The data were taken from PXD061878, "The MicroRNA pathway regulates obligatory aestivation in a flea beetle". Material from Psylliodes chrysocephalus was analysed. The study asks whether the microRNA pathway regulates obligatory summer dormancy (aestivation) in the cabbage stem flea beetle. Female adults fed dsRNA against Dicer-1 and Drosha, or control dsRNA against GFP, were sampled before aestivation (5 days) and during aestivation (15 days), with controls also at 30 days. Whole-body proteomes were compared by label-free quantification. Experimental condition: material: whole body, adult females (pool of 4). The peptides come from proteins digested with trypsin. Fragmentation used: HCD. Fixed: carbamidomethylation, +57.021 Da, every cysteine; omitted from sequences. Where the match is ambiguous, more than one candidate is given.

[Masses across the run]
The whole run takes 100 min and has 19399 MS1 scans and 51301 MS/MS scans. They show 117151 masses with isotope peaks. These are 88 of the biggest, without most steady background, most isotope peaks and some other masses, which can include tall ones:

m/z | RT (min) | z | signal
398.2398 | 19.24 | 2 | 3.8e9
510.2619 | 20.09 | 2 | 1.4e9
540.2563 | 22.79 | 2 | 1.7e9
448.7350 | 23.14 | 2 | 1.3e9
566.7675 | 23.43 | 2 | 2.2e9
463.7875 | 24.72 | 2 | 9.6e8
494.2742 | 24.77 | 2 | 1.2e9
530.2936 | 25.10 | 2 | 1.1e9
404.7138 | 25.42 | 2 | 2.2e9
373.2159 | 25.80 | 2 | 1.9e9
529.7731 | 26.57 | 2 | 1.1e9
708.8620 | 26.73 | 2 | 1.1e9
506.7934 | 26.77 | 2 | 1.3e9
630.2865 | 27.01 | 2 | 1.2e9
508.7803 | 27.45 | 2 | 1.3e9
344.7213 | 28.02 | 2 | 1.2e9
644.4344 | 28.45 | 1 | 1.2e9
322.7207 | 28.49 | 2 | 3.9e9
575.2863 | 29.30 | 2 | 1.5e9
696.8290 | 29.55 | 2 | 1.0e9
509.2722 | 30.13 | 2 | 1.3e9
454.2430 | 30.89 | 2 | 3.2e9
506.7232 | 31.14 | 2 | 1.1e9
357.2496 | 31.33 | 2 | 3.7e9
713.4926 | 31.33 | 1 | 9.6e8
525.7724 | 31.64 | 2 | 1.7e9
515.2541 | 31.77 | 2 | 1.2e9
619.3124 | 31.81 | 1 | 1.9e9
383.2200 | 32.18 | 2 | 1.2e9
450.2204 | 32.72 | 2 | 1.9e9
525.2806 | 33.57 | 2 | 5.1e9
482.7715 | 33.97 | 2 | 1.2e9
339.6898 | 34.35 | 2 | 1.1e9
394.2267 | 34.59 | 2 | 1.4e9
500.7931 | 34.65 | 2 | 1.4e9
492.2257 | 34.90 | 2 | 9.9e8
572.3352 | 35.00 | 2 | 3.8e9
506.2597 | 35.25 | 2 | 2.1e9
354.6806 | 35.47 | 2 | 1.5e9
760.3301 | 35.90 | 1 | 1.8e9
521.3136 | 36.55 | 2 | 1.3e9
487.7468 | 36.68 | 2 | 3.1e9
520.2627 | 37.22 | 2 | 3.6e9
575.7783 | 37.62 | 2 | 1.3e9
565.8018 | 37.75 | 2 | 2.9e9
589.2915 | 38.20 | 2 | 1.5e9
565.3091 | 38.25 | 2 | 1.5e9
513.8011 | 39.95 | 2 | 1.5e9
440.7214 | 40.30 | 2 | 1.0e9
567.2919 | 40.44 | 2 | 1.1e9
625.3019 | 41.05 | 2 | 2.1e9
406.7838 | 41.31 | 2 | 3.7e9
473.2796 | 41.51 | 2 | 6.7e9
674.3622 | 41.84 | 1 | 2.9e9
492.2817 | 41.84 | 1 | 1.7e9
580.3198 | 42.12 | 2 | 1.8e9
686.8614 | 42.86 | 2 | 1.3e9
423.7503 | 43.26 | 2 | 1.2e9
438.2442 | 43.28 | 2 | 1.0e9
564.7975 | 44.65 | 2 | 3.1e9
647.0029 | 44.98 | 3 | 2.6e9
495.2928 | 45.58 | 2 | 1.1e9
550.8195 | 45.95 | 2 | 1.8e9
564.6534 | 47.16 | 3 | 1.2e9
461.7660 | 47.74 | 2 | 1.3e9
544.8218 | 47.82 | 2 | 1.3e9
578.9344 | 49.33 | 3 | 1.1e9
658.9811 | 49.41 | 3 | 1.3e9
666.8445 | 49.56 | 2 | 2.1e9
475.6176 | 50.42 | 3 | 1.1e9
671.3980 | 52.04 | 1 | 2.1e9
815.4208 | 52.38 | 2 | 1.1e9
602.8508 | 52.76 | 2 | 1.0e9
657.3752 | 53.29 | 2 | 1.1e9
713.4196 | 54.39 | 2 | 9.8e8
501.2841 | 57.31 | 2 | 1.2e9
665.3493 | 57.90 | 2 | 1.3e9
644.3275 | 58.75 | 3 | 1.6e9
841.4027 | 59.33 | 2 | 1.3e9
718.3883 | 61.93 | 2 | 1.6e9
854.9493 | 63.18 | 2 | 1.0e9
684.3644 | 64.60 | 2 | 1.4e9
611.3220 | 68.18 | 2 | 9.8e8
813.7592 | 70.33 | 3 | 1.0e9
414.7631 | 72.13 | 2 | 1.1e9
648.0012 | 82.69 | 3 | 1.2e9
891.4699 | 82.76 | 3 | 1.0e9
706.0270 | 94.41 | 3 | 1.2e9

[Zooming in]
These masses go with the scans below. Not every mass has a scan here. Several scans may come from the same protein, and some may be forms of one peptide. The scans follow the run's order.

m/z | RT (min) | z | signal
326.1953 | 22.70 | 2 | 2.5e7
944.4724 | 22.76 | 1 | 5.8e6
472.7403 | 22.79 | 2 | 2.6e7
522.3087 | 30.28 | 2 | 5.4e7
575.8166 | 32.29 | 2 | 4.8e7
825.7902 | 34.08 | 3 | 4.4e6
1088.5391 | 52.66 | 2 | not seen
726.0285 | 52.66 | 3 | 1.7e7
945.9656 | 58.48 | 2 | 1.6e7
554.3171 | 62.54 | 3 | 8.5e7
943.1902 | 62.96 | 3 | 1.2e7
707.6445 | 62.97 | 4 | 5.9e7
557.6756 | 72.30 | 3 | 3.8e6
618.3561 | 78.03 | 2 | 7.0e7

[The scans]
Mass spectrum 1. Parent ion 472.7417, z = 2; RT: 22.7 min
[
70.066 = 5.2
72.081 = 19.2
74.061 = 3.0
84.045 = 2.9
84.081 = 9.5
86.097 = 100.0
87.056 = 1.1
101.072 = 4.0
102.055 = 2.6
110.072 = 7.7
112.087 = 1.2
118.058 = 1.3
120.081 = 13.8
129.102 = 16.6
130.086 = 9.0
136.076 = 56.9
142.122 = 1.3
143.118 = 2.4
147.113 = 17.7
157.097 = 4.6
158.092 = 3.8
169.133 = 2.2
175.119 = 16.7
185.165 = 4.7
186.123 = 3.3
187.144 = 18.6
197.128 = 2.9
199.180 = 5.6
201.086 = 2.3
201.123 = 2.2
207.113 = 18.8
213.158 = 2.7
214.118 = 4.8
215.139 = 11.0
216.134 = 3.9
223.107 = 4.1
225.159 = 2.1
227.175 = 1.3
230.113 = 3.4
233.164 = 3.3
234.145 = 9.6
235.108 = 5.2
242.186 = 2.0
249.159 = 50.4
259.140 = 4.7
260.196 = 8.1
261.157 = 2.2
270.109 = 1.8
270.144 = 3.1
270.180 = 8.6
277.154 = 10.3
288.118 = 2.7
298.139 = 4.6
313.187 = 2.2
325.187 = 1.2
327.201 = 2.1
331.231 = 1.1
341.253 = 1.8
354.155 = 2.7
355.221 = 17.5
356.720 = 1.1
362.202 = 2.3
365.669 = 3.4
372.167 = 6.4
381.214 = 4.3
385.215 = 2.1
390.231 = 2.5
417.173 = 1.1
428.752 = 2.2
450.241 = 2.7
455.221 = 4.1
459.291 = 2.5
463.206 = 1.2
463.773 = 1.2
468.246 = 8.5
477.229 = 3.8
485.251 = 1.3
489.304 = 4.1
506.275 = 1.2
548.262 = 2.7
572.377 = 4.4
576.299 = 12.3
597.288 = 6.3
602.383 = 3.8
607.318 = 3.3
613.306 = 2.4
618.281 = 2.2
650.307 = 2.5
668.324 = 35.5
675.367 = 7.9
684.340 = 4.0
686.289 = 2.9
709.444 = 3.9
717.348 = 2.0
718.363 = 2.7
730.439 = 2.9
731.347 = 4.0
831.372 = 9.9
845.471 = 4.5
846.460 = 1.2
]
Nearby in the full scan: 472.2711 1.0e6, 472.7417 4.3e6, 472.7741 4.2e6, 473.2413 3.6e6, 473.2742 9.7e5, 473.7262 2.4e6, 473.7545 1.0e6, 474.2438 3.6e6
Sequence: LYAESFSK
Reliability: confident, 99%
Close rivals: -
Protein: Epoxide hydrolase (PSYICH_LOCUS5560, A0A9P0GB51)
Peak labels:
m/z 86.097: immonium L/I
m/z 136.076: immonium Y
m/z 249.159: a2
m/z 668.324: y6
m/z 147.113: y1
m/z 129.102: y1-H2O
m/z 120.081: immonium F
m/z 277.154: b2
m/z 234.145: y2
m/z 84.081: immonium K-NH3
m/z 130.086: y1-NH3
m/z 468.246: y4
m/z 597.288: y5
m/z 381.214: y3
m/z 216.134: y2-H2O
m/z 477.229: b4
m/z 84.045: immonium E-H2O
m/z 288.118: internal-AES
m/z 102.055: immonium E
m/z 201.086: internal-AE
m/z 270.109: internal-AES-H2O
Probably co-isolated: SFHIQAIK, charge 2, m/z 472.27; its peaks: b2 235.108, y2 260.196, y3 331.231, b3 372.167, y4 459.291, b4 485.251, y5 572.377, b5 613.306

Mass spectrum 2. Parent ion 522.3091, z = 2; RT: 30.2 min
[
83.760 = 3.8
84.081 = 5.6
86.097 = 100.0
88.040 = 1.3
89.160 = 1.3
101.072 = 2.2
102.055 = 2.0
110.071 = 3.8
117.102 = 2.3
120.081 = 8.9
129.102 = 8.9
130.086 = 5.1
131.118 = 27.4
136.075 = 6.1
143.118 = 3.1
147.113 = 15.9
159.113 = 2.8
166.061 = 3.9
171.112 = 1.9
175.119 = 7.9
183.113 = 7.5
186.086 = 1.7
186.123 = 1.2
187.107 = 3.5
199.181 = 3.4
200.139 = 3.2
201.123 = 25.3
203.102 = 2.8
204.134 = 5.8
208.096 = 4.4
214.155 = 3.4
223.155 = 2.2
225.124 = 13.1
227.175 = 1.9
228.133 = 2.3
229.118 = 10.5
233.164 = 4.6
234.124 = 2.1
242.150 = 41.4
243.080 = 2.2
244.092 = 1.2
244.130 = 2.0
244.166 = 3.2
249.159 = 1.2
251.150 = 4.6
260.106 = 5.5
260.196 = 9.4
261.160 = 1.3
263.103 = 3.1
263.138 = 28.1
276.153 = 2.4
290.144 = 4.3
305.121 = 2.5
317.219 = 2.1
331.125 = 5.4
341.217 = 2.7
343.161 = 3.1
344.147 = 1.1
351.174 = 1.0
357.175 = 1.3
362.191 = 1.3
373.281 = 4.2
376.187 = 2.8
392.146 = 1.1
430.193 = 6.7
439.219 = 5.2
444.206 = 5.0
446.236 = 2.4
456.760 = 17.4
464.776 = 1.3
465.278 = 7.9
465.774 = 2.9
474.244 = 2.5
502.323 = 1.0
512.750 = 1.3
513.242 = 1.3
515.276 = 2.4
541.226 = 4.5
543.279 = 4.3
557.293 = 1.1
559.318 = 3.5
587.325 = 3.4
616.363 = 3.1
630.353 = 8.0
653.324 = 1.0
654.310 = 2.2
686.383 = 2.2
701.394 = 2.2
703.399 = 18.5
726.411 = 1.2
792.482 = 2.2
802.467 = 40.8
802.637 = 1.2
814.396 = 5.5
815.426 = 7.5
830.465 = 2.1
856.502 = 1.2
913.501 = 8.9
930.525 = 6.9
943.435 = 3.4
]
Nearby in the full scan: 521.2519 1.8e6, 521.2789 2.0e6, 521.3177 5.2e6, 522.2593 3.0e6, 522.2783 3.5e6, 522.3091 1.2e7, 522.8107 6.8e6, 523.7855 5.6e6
Sequence: IQVSNEILK
Reliability: confident, 99%
Close rivals: -
Protein: Epoxide hydrolase (PSYICH_LOCUS5560, A0A9P0GB51)
Peak labels:
m/z 86.097: immonium L/I
m/z 242.150: b2
m/z 802.467: y7
m/z 703.399: y6
m/z 456.760: y8-H2O^2+
m/z 147.113: y1
m/z 225.124: b2-NH3
m/z 260.196: y2
m/z 129.102: y1-H2O
m/z 913.501: y8-NH3
m/z 930.525: y8
m/z 430.193: internal-VSNE
m/z 84.081: immonium K-NH3
m/z 331.125: internal-SNE
m/z 130.086: y1-NH3
m/z 444.206: internal-SNEI
m/z 373.281: y3
m/z 187.107: internal-VS
m/z 199.181: internal-IL-CO
m/z 214.155: a2
m/z 200.139: internal-QV-CO
m/z 616.363: y5
m/z 159.113: internal-VS-CO
m/z 341.217: b3
m/z 228.133: internal-QV
m/z 101.072: immonium Q
m/z 654.310: b6-NH3
m/z 102.055: immonium E
m/z 227.175: internal-IL
m/z 357.175: internal-NEI
m/z 244.092: internal-NE
m/z 653.324: b6-H2O
m/z 502.323: y4

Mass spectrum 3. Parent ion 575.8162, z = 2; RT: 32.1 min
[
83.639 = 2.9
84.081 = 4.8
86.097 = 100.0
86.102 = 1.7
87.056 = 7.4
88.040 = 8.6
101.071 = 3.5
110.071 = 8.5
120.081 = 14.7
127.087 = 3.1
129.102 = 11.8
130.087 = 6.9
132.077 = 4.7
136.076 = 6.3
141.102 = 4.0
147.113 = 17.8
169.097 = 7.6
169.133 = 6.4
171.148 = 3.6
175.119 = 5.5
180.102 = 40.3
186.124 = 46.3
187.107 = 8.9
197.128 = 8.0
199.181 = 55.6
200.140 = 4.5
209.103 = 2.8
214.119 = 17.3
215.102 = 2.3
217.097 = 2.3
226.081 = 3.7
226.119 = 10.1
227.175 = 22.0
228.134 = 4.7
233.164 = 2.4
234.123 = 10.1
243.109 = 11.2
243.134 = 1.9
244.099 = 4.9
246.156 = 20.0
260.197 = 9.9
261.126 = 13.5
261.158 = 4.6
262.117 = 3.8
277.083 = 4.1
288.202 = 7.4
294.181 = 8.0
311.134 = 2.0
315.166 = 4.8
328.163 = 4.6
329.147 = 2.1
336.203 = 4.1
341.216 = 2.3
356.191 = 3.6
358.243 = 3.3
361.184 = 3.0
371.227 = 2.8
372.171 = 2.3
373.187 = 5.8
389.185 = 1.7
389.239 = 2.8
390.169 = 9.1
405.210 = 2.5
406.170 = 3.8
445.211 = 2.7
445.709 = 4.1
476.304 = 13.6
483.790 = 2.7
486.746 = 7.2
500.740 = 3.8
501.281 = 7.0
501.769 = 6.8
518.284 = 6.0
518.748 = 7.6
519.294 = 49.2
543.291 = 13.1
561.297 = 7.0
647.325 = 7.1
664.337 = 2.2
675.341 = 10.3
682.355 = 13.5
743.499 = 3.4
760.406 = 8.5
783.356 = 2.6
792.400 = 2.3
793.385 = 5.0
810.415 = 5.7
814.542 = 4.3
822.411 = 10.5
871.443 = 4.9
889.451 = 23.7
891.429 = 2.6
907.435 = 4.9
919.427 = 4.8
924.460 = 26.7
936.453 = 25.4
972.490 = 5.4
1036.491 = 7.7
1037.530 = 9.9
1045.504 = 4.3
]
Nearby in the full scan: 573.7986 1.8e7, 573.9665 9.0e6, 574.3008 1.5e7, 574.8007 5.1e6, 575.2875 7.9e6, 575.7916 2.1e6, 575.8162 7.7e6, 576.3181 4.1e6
Sequence: ILNQYPQFK
Reliability: confident, 99%
Close rivals: -
Protein: Epoxide hydrolase (PSYICH_LOCUS5560, A0A9P0GB51)
Peak labels:
m/z 86.097: immonium L/I
m/z 199.181: a2
m/z 519.294: y4
m/z 924.460: y7
m/z 227.175: b2
m/z 147.113: y1
m/z 120.081: immonium F
m/z 682.355: y5
m/z 129.102: y1-H2O
m/z 294.181: y2
m/z 87.056: immonium N
m/z 501.281: y4-H2O
m/z 130.087: y1-NH3
m/z 136.076: immonium Y
m/z 373.187: internal-PQF
m/z 810.415: y6
m/z 793.385: y6-NH3
m/z 907.435: y7-NH3
m/z 84.081: immonium K-NH3
m/z 406.170: internal-NQY
m/z 356.191: internal-LNQ
m/z 101.071: immonium Q
m/z 405.210: y3-NH3
m/z 341.216: b3

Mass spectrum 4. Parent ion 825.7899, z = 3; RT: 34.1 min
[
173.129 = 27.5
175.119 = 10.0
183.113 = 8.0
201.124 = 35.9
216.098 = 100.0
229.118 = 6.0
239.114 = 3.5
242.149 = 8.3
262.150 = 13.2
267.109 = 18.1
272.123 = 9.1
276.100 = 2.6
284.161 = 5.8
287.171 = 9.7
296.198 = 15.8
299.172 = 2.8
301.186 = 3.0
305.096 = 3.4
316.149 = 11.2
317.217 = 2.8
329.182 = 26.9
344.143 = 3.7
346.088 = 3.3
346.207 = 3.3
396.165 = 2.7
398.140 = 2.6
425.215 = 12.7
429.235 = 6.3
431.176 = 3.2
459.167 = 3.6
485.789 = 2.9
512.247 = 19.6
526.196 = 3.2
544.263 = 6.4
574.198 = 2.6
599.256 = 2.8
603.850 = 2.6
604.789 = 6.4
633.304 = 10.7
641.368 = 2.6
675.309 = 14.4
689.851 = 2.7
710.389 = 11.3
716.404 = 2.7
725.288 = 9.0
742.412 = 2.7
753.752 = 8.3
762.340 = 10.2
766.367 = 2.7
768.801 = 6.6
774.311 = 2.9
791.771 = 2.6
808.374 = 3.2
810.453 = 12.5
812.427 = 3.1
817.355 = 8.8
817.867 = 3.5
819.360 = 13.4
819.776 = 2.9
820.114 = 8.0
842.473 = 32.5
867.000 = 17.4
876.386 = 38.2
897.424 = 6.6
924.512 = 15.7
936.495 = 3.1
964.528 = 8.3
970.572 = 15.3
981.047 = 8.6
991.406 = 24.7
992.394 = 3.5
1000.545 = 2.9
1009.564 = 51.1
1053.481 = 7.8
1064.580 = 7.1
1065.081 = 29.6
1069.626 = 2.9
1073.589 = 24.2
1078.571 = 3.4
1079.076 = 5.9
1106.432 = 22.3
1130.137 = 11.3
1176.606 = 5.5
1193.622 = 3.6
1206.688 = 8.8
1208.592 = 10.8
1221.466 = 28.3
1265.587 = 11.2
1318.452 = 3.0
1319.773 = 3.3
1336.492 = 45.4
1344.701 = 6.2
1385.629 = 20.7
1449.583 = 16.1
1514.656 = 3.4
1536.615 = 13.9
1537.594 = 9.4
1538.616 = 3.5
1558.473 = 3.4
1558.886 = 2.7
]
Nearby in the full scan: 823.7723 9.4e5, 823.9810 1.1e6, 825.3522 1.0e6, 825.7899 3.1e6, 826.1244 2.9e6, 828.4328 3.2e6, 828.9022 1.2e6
Sequence: TNIQGLDIHYIHVKPAQTQGIK picked at isotope +1
Reliability: confident, 99%
Close rivals: -
Protein: Epoxide hydrolase (PSYICH_LOCUS5560, A0A9P0GB51)
Peak labels:
m/z 216.098: b2
m/z 1009.564: y18^2+
m/z 842.473: y8
m/z 1065.081: y19-NH3^2+
m/z 329.182: b3
m/z 1073.589: y19^2+
m/z 867.000: y15^2+
m/z 924.512: y16^2+
m/z 970.572: y9
m/z 810.453: y14^2+
m/z 1130.137: y20^2+
m/z 1206.688: y11
m/z 981.047: y17^2+
m/z 820.114: parent-NH3^3+ isotope
m/z 1064.580: y19-H2O^2+
m/z 1319.773: y12
m/z 301.186: a3
m/z 485.789: y9^2+
m/z 1069.626: y10
m/z 1000.545: y18-H2O^2+
m/z 819.776: parent-NH3^3+
m/z 299.172: internal-IQG
m/z 317.217: y3
m/z 603.850: y11^2+
m/z 791.771: y21^3+

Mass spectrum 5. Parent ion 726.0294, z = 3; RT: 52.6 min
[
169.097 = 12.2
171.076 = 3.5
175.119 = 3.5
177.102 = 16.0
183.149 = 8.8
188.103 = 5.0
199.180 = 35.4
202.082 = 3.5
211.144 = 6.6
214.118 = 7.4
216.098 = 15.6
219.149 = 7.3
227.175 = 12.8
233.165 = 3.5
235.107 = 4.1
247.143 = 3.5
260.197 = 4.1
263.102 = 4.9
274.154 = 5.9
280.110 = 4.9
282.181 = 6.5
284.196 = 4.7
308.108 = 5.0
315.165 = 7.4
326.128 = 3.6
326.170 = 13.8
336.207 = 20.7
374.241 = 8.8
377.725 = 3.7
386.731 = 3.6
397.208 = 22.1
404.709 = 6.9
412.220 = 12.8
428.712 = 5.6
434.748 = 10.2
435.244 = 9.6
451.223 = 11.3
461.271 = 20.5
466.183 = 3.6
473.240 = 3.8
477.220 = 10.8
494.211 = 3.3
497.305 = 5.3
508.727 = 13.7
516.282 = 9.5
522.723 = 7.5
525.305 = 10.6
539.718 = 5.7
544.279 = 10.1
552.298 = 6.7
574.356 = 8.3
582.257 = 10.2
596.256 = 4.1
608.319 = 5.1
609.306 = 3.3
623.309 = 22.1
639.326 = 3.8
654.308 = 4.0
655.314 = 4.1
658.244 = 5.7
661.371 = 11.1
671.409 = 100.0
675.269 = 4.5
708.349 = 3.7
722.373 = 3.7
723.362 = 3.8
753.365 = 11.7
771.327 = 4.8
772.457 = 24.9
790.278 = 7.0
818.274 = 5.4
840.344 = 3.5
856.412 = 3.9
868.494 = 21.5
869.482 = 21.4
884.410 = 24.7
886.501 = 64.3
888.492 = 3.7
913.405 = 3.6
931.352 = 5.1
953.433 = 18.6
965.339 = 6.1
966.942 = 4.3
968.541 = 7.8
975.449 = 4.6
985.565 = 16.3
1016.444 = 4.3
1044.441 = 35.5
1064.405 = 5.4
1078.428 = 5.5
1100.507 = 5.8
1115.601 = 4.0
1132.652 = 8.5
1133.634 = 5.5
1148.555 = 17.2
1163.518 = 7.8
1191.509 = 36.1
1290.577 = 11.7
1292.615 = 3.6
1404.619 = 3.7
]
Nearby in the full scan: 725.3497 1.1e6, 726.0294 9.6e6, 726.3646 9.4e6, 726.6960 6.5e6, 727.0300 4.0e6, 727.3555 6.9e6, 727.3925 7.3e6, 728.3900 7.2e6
Sequence: IIGMHSNMCFVNTPLSNIK
Reliability: confident, 99%
Close rivals: -
Protein: Epoxide hydrolase (PSYICH_LOCUS5560, A0A9P0GB51)
Peak labels:
m/z 671.409: y6
m/z 886.501: y8
m/z 1191.509: b10
m/z 1044.441: b9
m/z 199.180: a2
m/z 772.457: y7
m/z 884.410: b8
m/z 868.494: y8-H2O
m/z 336.207: y6^2+
m/z 461.271: y4
m/z 985.565: y9
m/z 216.098: internal-NT
m/z 412.220: internal-VNTP
m/z 227.175: b2
m/z 1290.577: b11
m/z 753.365: b7
m/z 525.305: internal-PLSNI
m/z 434.748: y8-H2O^2+
m/z 435.244: y8-NH3^2+
m/z 183.149: internal-PL-CO
m/z 374.241: y3
m/z 574.356: y5
m/z 968.541: y9-NH3
m/z 1163.518: a10
m/z 522.723: b9^2+
m/z 315.165: internal-VNT
m/z 214.118: internal-VN
m/z 219.149: internal-FV-CO
m/z 552.298: b5
m/z 211.144: internal-PL
m/z 308.108: internal-CF
m/z 188.103: internal-NT-CO
m/z 280.110: internal-CF-CO
m/z 284.196: b3
m/z 975.449: y17^2+
m/z 966.942: y17-NH3^2+
m/z 1016.444: a9
m/z 260.197: y2
m/z 596.256: b10^2+
m/z 1115.601: y10-NH3
m/z 856.412: a8
m/z 639.326: b6
m/z 377.725: y7-H2O^2+
m/z 1404.619: b12
m/z 326.128: internal-GMH
m/z 386.731: y7^2+
m/z 202.082: internal-SN
m/z 247.143: internal-FV

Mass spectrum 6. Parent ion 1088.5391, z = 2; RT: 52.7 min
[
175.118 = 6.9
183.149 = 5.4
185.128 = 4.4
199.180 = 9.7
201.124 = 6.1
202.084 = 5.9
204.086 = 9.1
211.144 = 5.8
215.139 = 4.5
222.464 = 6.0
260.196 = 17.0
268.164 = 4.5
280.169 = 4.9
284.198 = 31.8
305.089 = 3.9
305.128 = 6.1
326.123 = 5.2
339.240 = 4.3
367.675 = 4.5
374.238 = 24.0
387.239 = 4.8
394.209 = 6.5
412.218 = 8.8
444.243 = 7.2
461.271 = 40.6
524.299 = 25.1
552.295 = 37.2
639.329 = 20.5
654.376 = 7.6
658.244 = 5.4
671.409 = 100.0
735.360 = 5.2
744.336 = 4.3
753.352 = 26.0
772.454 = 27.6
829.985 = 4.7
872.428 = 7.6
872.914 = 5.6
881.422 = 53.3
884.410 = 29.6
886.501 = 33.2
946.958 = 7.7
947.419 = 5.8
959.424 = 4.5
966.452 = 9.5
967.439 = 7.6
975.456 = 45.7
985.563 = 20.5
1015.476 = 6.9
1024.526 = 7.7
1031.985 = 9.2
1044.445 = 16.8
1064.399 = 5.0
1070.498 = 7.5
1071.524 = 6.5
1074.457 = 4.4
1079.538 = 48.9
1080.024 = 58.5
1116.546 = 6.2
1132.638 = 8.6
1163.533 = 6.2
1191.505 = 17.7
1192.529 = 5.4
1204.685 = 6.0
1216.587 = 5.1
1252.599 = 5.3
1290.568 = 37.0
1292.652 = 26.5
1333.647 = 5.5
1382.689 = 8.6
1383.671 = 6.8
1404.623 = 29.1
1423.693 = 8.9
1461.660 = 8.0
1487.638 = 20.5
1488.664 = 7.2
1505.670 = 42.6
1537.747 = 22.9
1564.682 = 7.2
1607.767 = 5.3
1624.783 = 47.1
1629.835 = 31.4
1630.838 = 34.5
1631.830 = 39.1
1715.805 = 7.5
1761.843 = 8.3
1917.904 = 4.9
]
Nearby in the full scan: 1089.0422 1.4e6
Same neutral mass as scan 5, in a different charge state and at about the same time. Shared peaks include that scan's y2, y3, y4, y6, y7, y8, y9 and y17^2+.
Sequence: IIGMHSNMCFVNTPLSNIK
Reliability: confident, 99%
Close rivals: -
Protein: Epoxide hydrolase (PSYICH_LOCUS5560, A0A9P0GB51)
Peak labels:
m/z 671.409: y6
m/z 1080.024: parent-NH3^2+
m/z 881.422: y15^2+
m/z 1079.538: parent-H2O^2+
m/z 1624.783: y14
m/z 975.456: y17^2+
m/z 1505.670: b13
m/z 461.271: y4
m/z 552.295: b5
m/z 1290.568: b11
m/z 886.501: y8
m/z 284.198: b3
m/z 884.410: b8
m/z 1404.623: b12
m/z 772.454: y7
m/z 1292.652: y11
m/z 524.299: a5
m/z 374.238: y3
m/z 1537.747: y13
m/z 1487.638: b13-H2O
m/z 639.329: b6
m/z 985.563: y9
m/z 1191.505: b10
m/z 260.196: y2
m/z 1044.445: b9
m/z 199.180: a2
m/z 966.452: y17-H2O^2+
m/z 1031.985: y18^2+
m/z 1423.693: y12
m/z 412.218: internal-VNTP
m/z 1132.638: y10
m/z 1761.843: y15
m/z 946.958: y16^2+
m/z 654.376: y6-NH3
m/z 872.428: y15-H2O^2+
m/z 1715.805: b15
m/z 444.243: y4-NH3
m/z 1488.664: b13-NH3
m/z 1015.476: b18^2+
m/z 201.124: internal-LS
m/z 202.084: internal-SN
m/z 211.144: internal-PL
m/z 872.914: y15-NH3^2+
m/z 183.149: internal-PL-CO
m/z 1607.767: y14-NH3
m/z 735.360: b7-H2O
m/z 744.336: b13-H2O^2+

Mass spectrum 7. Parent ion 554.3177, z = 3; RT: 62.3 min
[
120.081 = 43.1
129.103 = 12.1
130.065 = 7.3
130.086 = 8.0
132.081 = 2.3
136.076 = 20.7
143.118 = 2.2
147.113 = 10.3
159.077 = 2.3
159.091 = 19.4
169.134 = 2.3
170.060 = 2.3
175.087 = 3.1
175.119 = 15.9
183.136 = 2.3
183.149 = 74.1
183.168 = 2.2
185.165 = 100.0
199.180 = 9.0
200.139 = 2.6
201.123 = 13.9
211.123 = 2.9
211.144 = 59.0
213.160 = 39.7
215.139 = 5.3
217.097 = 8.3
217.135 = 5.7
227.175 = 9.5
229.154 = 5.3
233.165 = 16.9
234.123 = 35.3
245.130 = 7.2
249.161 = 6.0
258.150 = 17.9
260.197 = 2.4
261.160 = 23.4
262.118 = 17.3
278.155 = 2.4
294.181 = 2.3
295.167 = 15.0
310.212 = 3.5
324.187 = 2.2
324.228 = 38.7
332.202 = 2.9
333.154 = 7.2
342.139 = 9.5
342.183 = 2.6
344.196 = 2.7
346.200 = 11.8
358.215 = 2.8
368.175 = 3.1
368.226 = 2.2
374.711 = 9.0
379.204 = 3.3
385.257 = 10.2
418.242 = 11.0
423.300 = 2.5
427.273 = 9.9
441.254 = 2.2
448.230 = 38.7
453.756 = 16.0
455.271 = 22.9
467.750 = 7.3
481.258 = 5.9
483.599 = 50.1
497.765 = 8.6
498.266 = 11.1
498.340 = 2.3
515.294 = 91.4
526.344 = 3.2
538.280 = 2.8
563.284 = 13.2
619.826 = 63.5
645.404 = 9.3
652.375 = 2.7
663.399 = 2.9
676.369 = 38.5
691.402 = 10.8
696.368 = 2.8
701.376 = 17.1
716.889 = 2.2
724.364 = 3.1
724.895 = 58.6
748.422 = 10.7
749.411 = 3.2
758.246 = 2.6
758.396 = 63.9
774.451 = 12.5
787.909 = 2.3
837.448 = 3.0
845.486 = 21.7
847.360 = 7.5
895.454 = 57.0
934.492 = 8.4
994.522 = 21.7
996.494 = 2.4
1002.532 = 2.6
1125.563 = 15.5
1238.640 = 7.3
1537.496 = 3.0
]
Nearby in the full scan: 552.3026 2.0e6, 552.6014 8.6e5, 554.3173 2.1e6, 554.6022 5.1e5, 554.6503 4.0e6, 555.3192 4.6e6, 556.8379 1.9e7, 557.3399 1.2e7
Sequence: VLPLLMVHGWPGSVR
Reliability: confident, 99%
Close rivals: -
Protein: Epoxide hydrolase (PSYICH_LOCUS5560, A0A9P0GB51)
Peak labels:
m/z 185.165: a2
m/z 515.294: y5
m/z 183.149: internal-LP-CO
m/z 758.396: y7
m/z 619.826: y11^2+
m/z 211.144: internal-LP
m/z 724.895: y13^2+
m/z 895.454: y8
m/z 483.599: y13^3+
m/z 213.160: b2
m/z 448.230: y8^2+
m/z 324.228: internal-LPL
m/z 676.369: y12^2+
m/z 455.271: internal-PLLM
m/z 994.522: y9
m/z 159.091: immonium W
m/z 258.150: y5^2+
m/z 701.376: y6
m/z 175.119: y1
m/z 1125.563: y10
m/z 563.284: y10^2+
m/z 498.266: y5-NH3
m/z 418.242: y4
m/z 227.175: internal-LL
m/z 199.180: internal-LL-CO
m/z 497.765: y9^2+
m/z 1238.640: y11
m/z 245.130: internal-LM
m/z 481.258: internal-LMVH
m/z 217.135: internal-LM-CO
m/z 310.212: b3
m/z 368.175: internal-MVH
m/z 358.215: internal-LLM
m/z 344.196: y3-NH3
m/z 342.183: y6-H2O^2+
m/z 423.300: b4

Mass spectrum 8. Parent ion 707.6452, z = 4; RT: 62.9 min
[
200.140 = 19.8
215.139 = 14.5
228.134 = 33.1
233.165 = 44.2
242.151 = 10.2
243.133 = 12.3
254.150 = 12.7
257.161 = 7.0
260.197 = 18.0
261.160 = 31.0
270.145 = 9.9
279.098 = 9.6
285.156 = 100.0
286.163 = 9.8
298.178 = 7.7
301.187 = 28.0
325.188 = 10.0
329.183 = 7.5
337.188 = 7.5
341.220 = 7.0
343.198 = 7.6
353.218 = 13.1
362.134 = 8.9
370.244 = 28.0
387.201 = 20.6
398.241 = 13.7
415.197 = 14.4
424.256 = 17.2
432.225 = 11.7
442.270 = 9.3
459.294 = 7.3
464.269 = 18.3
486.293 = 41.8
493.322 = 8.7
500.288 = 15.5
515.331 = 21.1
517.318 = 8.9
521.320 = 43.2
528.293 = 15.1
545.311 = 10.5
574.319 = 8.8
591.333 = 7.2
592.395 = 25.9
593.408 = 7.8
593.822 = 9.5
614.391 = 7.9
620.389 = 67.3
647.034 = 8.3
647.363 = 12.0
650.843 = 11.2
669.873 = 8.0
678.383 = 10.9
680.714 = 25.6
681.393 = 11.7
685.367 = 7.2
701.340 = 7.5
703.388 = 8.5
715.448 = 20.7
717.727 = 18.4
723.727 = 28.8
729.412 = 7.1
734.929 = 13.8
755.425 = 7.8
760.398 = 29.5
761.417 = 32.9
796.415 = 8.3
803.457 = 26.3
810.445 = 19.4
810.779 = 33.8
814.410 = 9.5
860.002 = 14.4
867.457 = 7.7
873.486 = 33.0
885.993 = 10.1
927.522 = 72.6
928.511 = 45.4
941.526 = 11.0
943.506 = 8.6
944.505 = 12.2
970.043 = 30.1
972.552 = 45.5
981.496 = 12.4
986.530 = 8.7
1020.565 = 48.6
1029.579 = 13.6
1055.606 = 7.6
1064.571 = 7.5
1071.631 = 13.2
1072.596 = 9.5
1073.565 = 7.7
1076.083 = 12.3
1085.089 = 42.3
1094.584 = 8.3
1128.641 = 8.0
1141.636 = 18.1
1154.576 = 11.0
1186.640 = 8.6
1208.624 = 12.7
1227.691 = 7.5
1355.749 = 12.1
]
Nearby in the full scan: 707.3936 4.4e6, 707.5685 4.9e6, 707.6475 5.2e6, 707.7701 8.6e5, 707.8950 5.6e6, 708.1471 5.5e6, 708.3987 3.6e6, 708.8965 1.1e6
Sequence: IGNLFLETGYLHIQATKPDTVGVALR picked at isotope +1
Reliability: confident, 99%
Close rivals: -
Protein: Epoxide hydrolase (PSYICH_LOCUS5560, A0A9P0GB51)
Peak labels:
m/z 285.156: b3
m/z 927.522: y9
m/z 1020.565: y19^2+
m/z 1085.089: y20^2+
m/z 810.779: y22^3+ isotope
m/z 228.134: internal-GVA
m/z 761.417: y21^3+
m/z 970.043: y18^2+
m/z 723.727: y20^3+
m/z 301.187: internal-ATK
m/z 370.244: a4
m/z 803.457: y15^2+
m/z 680.714: y19^3+
m/z 515.331: y5
m/z 715.448: y7
m/z 810.445: y22^3+
m/z 464.269: y9^2+
m/z 1141.636: y21^2+
m/z 860.002: y16^2+
m/z 734.929: y14^2+
m/z 398.241: b4
m/z 1076.083: y20-H2O^2+
m/z 1355.749: y13
m/z 647.363: y18^3+ isotope
m/z 432.225: internal-GNLF
m/z 941.526: y17^2+
m/z 678.383: y13^2+
m/z 545.311: b5
m/z 517.318: a5
m/z 647.034: y18^3+
m/z 669.873: y13-NH3^2+
m/z 614.391: y6
m/z 1227.691: y12
m/z 341.220: internal-GVAL
m/z 257.161: a3

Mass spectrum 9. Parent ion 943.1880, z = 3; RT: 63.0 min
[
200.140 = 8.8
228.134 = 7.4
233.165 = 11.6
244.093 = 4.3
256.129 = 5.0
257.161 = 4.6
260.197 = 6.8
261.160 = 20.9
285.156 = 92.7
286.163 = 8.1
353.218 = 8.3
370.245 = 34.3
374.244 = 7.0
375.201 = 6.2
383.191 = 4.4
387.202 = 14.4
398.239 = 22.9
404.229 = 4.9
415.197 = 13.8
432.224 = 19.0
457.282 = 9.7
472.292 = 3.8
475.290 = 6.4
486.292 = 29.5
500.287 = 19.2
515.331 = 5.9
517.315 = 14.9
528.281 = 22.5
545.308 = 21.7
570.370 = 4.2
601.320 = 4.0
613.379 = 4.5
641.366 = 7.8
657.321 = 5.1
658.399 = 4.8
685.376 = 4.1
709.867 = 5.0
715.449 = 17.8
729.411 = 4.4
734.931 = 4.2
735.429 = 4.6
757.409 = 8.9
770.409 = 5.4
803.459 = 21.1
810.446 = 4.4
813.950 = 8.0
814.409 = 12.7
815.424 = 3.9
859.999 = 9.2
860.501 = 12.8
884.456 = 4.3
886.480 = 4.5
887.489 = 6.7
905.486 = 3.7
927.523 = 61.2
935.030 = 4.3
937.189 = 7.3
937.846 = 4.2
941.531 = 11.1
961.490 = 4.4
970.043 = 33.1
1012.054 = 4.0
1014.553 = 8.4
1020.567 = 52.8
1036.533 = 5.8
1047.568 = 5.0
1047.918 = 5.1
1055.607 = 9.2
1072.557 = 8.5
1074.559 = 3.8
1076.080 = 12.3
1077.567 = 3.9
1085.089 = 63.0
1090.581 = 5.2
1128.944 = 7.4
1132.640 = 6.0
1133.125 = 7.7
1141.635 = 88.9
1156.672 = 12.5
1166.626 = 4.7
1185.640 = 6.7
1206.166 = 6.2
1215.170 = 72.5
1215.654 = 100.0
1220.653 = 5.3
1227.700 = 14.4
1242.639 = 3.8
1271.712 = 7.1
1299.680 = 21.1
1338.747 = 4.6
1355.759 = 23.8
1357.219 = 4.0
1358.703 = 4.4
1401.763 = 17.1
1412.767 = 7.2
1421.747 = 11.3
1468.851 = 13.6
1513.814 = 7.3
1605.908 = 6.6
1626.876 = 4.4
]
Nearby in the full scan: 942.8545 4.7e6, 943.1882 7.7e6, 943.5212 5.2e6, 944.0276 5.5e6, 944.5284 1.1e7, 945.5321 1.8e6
Sequence: IGNLFLETGYLHIQATKPDTVGVALR picked at isotope +1
Reliability: confident, 99%
Close rivals: -
Protein: Epoxide hydrolase (PSYICH_LOCUS5560, A0A9P0GB51)
Peak labels:
m/z 285.156: b3
m/z 1141.635: y21^2+
m/z 1215.170: y22^2+
m/z 1085.089: y20^2+
m/z 927.523: y9
m/z 1020.567: y19^2+
m/z 370.245: a4
m/z 970.043: y18^2+
m/z 1355.759: y13
m/z 398.239: b4
m/z 528.281: b5-NH3
m/z 545.308: b5
m/z 803.459: y15^2+
m/z 261.160: internal-LF
m/z 432.224: internal-GNLF
m/z 715.449: y7
m/z 517.315: a5
m/z 1227.700: y12
m/z 1468.851: y14
m/z 860.501: y16^2+ isotope
m/z 1156.672: y11
m/z 1076.080: y20-H2O^2+
m/z 233.165: internal-LF-CO
m/z 941.531: y17^2+
m/z 1055.607: y10
m/z 859.999: y16^2+
m/z 200.140: internal-NL-CO
m/z 641.366: b6-NH3
m/z 1133.125: y21-NH3^2+
m/z 228.134: internal-NL
m/z 937.189: parent-NH3^3+
m/z 1271.712: y23^2+
m/z 374.244: internal-LFL
m/z 1605.908: y15
m/z 375.201: internal-NLF
m/z 1206.166: y22-H2O^2+
m/z 1132.640: y21-H2O^2+
m/z 515.331: y5
m/z 770.409: b7-NH3
m/z 1047.568: b19-H2O^2+
m/z 658.399: b6
m/z 257.161: a3
m/z 1338.747: y13-NH3
m/z 735.429: y14^2+ isotope
m/z 886.480: b16^2+
m/z 1358.703: b12
m/z 734.931: y14^2+
m/z 1012.054: y19-NH3^2+
m/z 1357.219: y25^2+

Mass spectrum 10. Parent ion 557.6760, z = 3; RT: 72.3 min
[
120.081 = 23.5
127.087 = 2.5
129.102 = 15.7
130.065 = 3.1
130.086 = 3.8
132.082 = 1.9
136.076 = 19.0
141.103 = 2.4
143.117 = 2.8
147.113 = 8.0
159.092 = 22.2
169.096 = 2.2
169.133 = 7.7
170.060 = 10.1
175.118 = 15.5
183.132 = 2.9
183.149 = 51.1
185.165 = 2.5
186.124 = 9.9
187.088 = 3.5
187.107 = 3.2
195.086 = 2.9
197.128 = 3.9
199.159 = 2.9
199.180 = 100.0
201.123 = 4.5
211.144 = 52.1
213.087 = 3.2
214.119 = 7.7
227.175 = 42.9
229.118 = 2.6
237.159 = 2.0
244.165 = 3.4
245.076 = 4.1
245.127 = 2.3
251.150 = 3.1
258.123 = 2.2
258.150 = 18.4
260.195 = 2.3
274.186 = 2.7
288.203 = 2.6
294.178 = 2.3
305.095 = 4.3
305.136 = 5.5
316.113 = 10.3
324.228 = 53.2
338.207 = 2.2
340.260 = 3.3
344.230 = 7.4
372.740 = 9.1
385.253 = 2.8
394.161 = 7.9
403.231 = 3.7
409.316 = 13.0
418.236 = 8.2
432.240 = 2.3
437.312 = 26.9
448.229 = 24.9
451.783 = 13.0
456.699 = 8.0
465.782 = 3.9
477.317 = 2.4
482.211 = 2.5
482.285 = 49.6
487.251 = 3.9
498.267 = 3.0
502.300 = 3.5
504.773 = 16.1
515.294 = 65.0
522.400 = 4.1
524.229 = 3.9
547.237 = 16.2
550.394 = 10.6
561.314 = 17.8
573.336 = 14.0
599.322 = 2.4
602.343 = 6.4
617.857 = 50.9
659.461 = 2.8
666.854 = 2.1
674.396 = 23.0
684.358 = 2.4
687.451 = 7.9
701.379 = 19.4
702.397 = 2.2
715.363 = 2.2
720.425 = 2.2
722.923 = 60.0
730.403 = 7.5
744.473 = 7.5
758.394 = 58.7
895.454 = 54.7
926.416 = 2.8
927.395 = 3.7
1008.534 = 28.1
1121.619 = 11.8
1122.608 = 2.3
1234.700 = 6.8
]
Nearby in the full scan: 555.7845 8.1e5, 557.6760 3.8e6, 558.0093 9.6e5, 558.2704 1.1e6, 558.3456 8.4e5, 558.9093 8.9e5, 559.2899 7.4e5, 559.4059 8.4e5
Sequence: ILPLLILHGWPGSVR
Reliability: confident, 99%
Close rivals: -
Protein: a variant or close relative of Epoxide hydrolase (PSYICH_LOCUS5560, A0A9P0GB51)
Peak labels:
m/z 199.180: a2
m/z 515.294: y5
m/z 722.923: y13^2+
m/z 758.394: y7
m/z 895.454: y8
m/z 324.228: b3
m/z 211.144: internal-LP
m/z 183.149: internal-LP-CO
m/z 617.857: y11^2+
m/z 482.285: y13^3+
m/z 227.175: b2
m/z 1008.534: y9
m/z 437.312: b4
m/z 448.229: y8^2+
m/z 674.396: y12^2+
m/z 159.092: immonium W
m/z 701.379: y6
m/z 258.150: y5^2+
m/z 561.314: y10^2+
m/z 504.773: y9^2+
m/z 175.118: y1
m/z 409.316: a4
m/z 1121.619: y10
m/z 550.394: b5
m/z 418.236: y4
m/z 687.451: internal-PLLILH
m/z 1234.700: y11
m/z 522.400: a5
m/z 340.260: internal-LLI
m/z 187.107: internal-SV
m/z 251.150: internal-LH
m/z 498.267: y5-NH3
m/z 195.086: internal-HG
m/z 274.186: y2
m/z 477.317: internal-LILH
m/z 169.096: internal-SV-H2O

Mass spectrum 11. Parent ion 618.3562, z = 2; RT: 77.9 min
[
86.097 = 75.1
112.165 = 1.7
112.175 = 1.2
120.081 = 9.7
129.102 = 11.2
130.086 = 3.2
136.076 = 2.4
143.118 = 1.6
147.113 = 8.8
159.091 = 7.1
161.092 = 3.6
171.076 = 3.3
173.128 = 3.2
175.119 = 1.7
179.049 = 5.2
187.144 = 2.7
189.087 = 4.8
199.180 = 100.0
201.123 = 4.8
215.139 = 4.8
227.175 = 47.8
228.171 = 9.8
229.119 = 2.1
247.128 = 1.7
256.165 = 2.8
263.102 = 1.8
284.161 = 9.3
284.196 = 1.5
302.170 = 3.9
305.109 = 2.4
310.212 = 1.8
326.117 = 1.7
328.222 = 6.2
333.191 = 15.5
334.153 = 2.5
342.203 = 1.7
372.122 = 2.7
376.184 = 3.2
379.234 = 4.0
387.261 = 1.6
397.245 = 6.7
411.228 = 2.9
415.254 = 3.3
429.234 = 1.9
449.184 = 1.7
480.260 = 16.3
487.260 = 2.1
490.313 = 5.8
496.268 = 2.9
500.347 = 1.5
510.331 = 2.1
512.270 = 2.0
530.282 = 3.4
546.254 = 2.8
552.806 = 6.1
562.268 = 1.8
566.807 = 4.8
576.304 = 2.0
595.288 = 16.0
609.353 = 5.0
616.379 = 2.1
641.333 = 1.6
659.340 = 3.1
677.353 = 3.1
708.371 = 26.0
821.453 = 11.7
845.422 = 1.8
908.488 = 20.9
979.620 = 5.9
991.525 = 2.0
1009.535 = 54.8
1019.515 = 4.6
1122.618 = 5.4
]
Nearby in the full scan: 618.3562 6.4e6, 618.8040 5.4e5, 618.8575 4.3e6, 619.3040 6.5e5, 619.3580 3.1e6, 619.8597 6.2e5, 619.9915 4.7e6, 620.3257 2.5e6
Sequence: LLTSIIDFWK
Reliability: confident, 99%
Close rivals: -
Protein: Epoxide hydrolase (PSYICH_LOCUS5560, A0A9P0GB51)
Peak labels:
m/z 199.180: a2
m/z 86.097: immonium L/I
m/z 1009.535: y8
m/z 227.175: b2
m/z 708.371: y5
m/z 908.488: y7
m/z 480.260: y3
m/z 595.288: y4
m/z 333.191: y2
m/z 821.453: y6
m/z 129.102: y1-H2O
m/z 120.081: immonium F
m/z 284.161: internal-LTS-H2O
m/z 147.113: y1
m/z 159.091: immonium W
m/z 397.245: b4-H2O
m/z 328.222: b3
m/z 552.806: y9-H2O^2+
m/z 1122.618: y9
m/z 609.353: parent-H2O^2+
m/z 201.123: internal-SI
m/z 189.087: internal-TS
m/z 215.139: internal-LT
m/z 302.170: internal-LTS
m/z 161.092: internal-TS-CO
m/z 415.254: b4
m/z 171.076: internal-TS-H2O
m/z 173.128: internal-SI-CO
m/z 376.184: internal-IDF
m/z 130.086: y1-NH3
m/z 411.228: y6^2+
m/z 496.268: y8-H2O^2+
m/z 187.144: internal-LT-CO
m/z 334.153: internal-FW
m/z 229.119: internal-ID
m/z 510.331: b5-H2O
m/z 991.525: y8-H2O
m/z 429.234: internal-SIID
m/z 310.212: b3-H2O
m/z 263.102: internal-DF
m/z 562.268: internal-IDFW
m/z 342.203: internal-IID
m/z 449.184: internal-DFW
m/z 387.261: a4

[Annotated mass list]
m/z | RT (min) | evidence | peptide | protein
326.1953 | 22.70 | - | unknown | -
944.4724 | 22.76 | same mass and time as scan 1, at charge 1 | LYAESFSK | Epoxide hydrolase (A0A9P0GB51)
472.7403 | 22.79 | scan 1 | LYAESFSK | Epoxide hydrolase (A0A9P0GB51)
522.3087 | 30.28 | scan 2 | IQVSNEILK | Epoxide hydrolase (A0A9P0GB51)
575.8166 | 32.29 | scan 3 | ILNQYPQFK | Epoxide hydrolase (A0A9P0GB51)
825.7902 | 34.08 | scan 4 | TNIQGLDIHYIHVKPAQTQGIK picked at isotope +1 | Epoxide hydrolase (A0A9P0GB51)
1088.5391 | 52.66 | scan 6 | IIGMHSNMCFVNTPLSNIK | Epoxide hydrolase (A0A9P0GB51)
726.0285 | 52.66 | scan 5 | IIGMHSNMCFVNTPLSNIK | Epoxide hydrolase (A0A9P0GB51)
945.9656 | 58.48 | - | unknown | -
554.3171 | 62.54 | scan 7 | VLPLLMVHGWPGSVR | Epoxide hydrolase (A0A9P0GB51)
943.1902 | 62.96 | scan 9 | IGNLFLETGYLHIQATKPDTVGVALR picked at isotope +1 | Epoxide hydrolase (A0A9P0GB51)
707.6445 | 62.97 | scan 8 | IGNLFLETGYLHIQATKPDTVGVALR picked at isotope +1 | Epoxide hydrolase (A0A9P0GB51)
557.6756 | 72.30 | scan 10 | ILPLLILHGWPGSVR | a variant or close relative of Epoxide hydrolase (A0A9P0GB51)
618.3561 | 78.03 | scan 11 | LLTSIIDFWK | Epoxide hydrolase (A0A9P0GB51)

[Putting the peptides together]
- Scans 1, 2, 3, 4, 5, 6, 7, 8, 9, 10 and 11: 9 peptides of Epoxide hydrolase (PSYICH_LOCUS5560, A0A9P0GB51) or of its close relatives.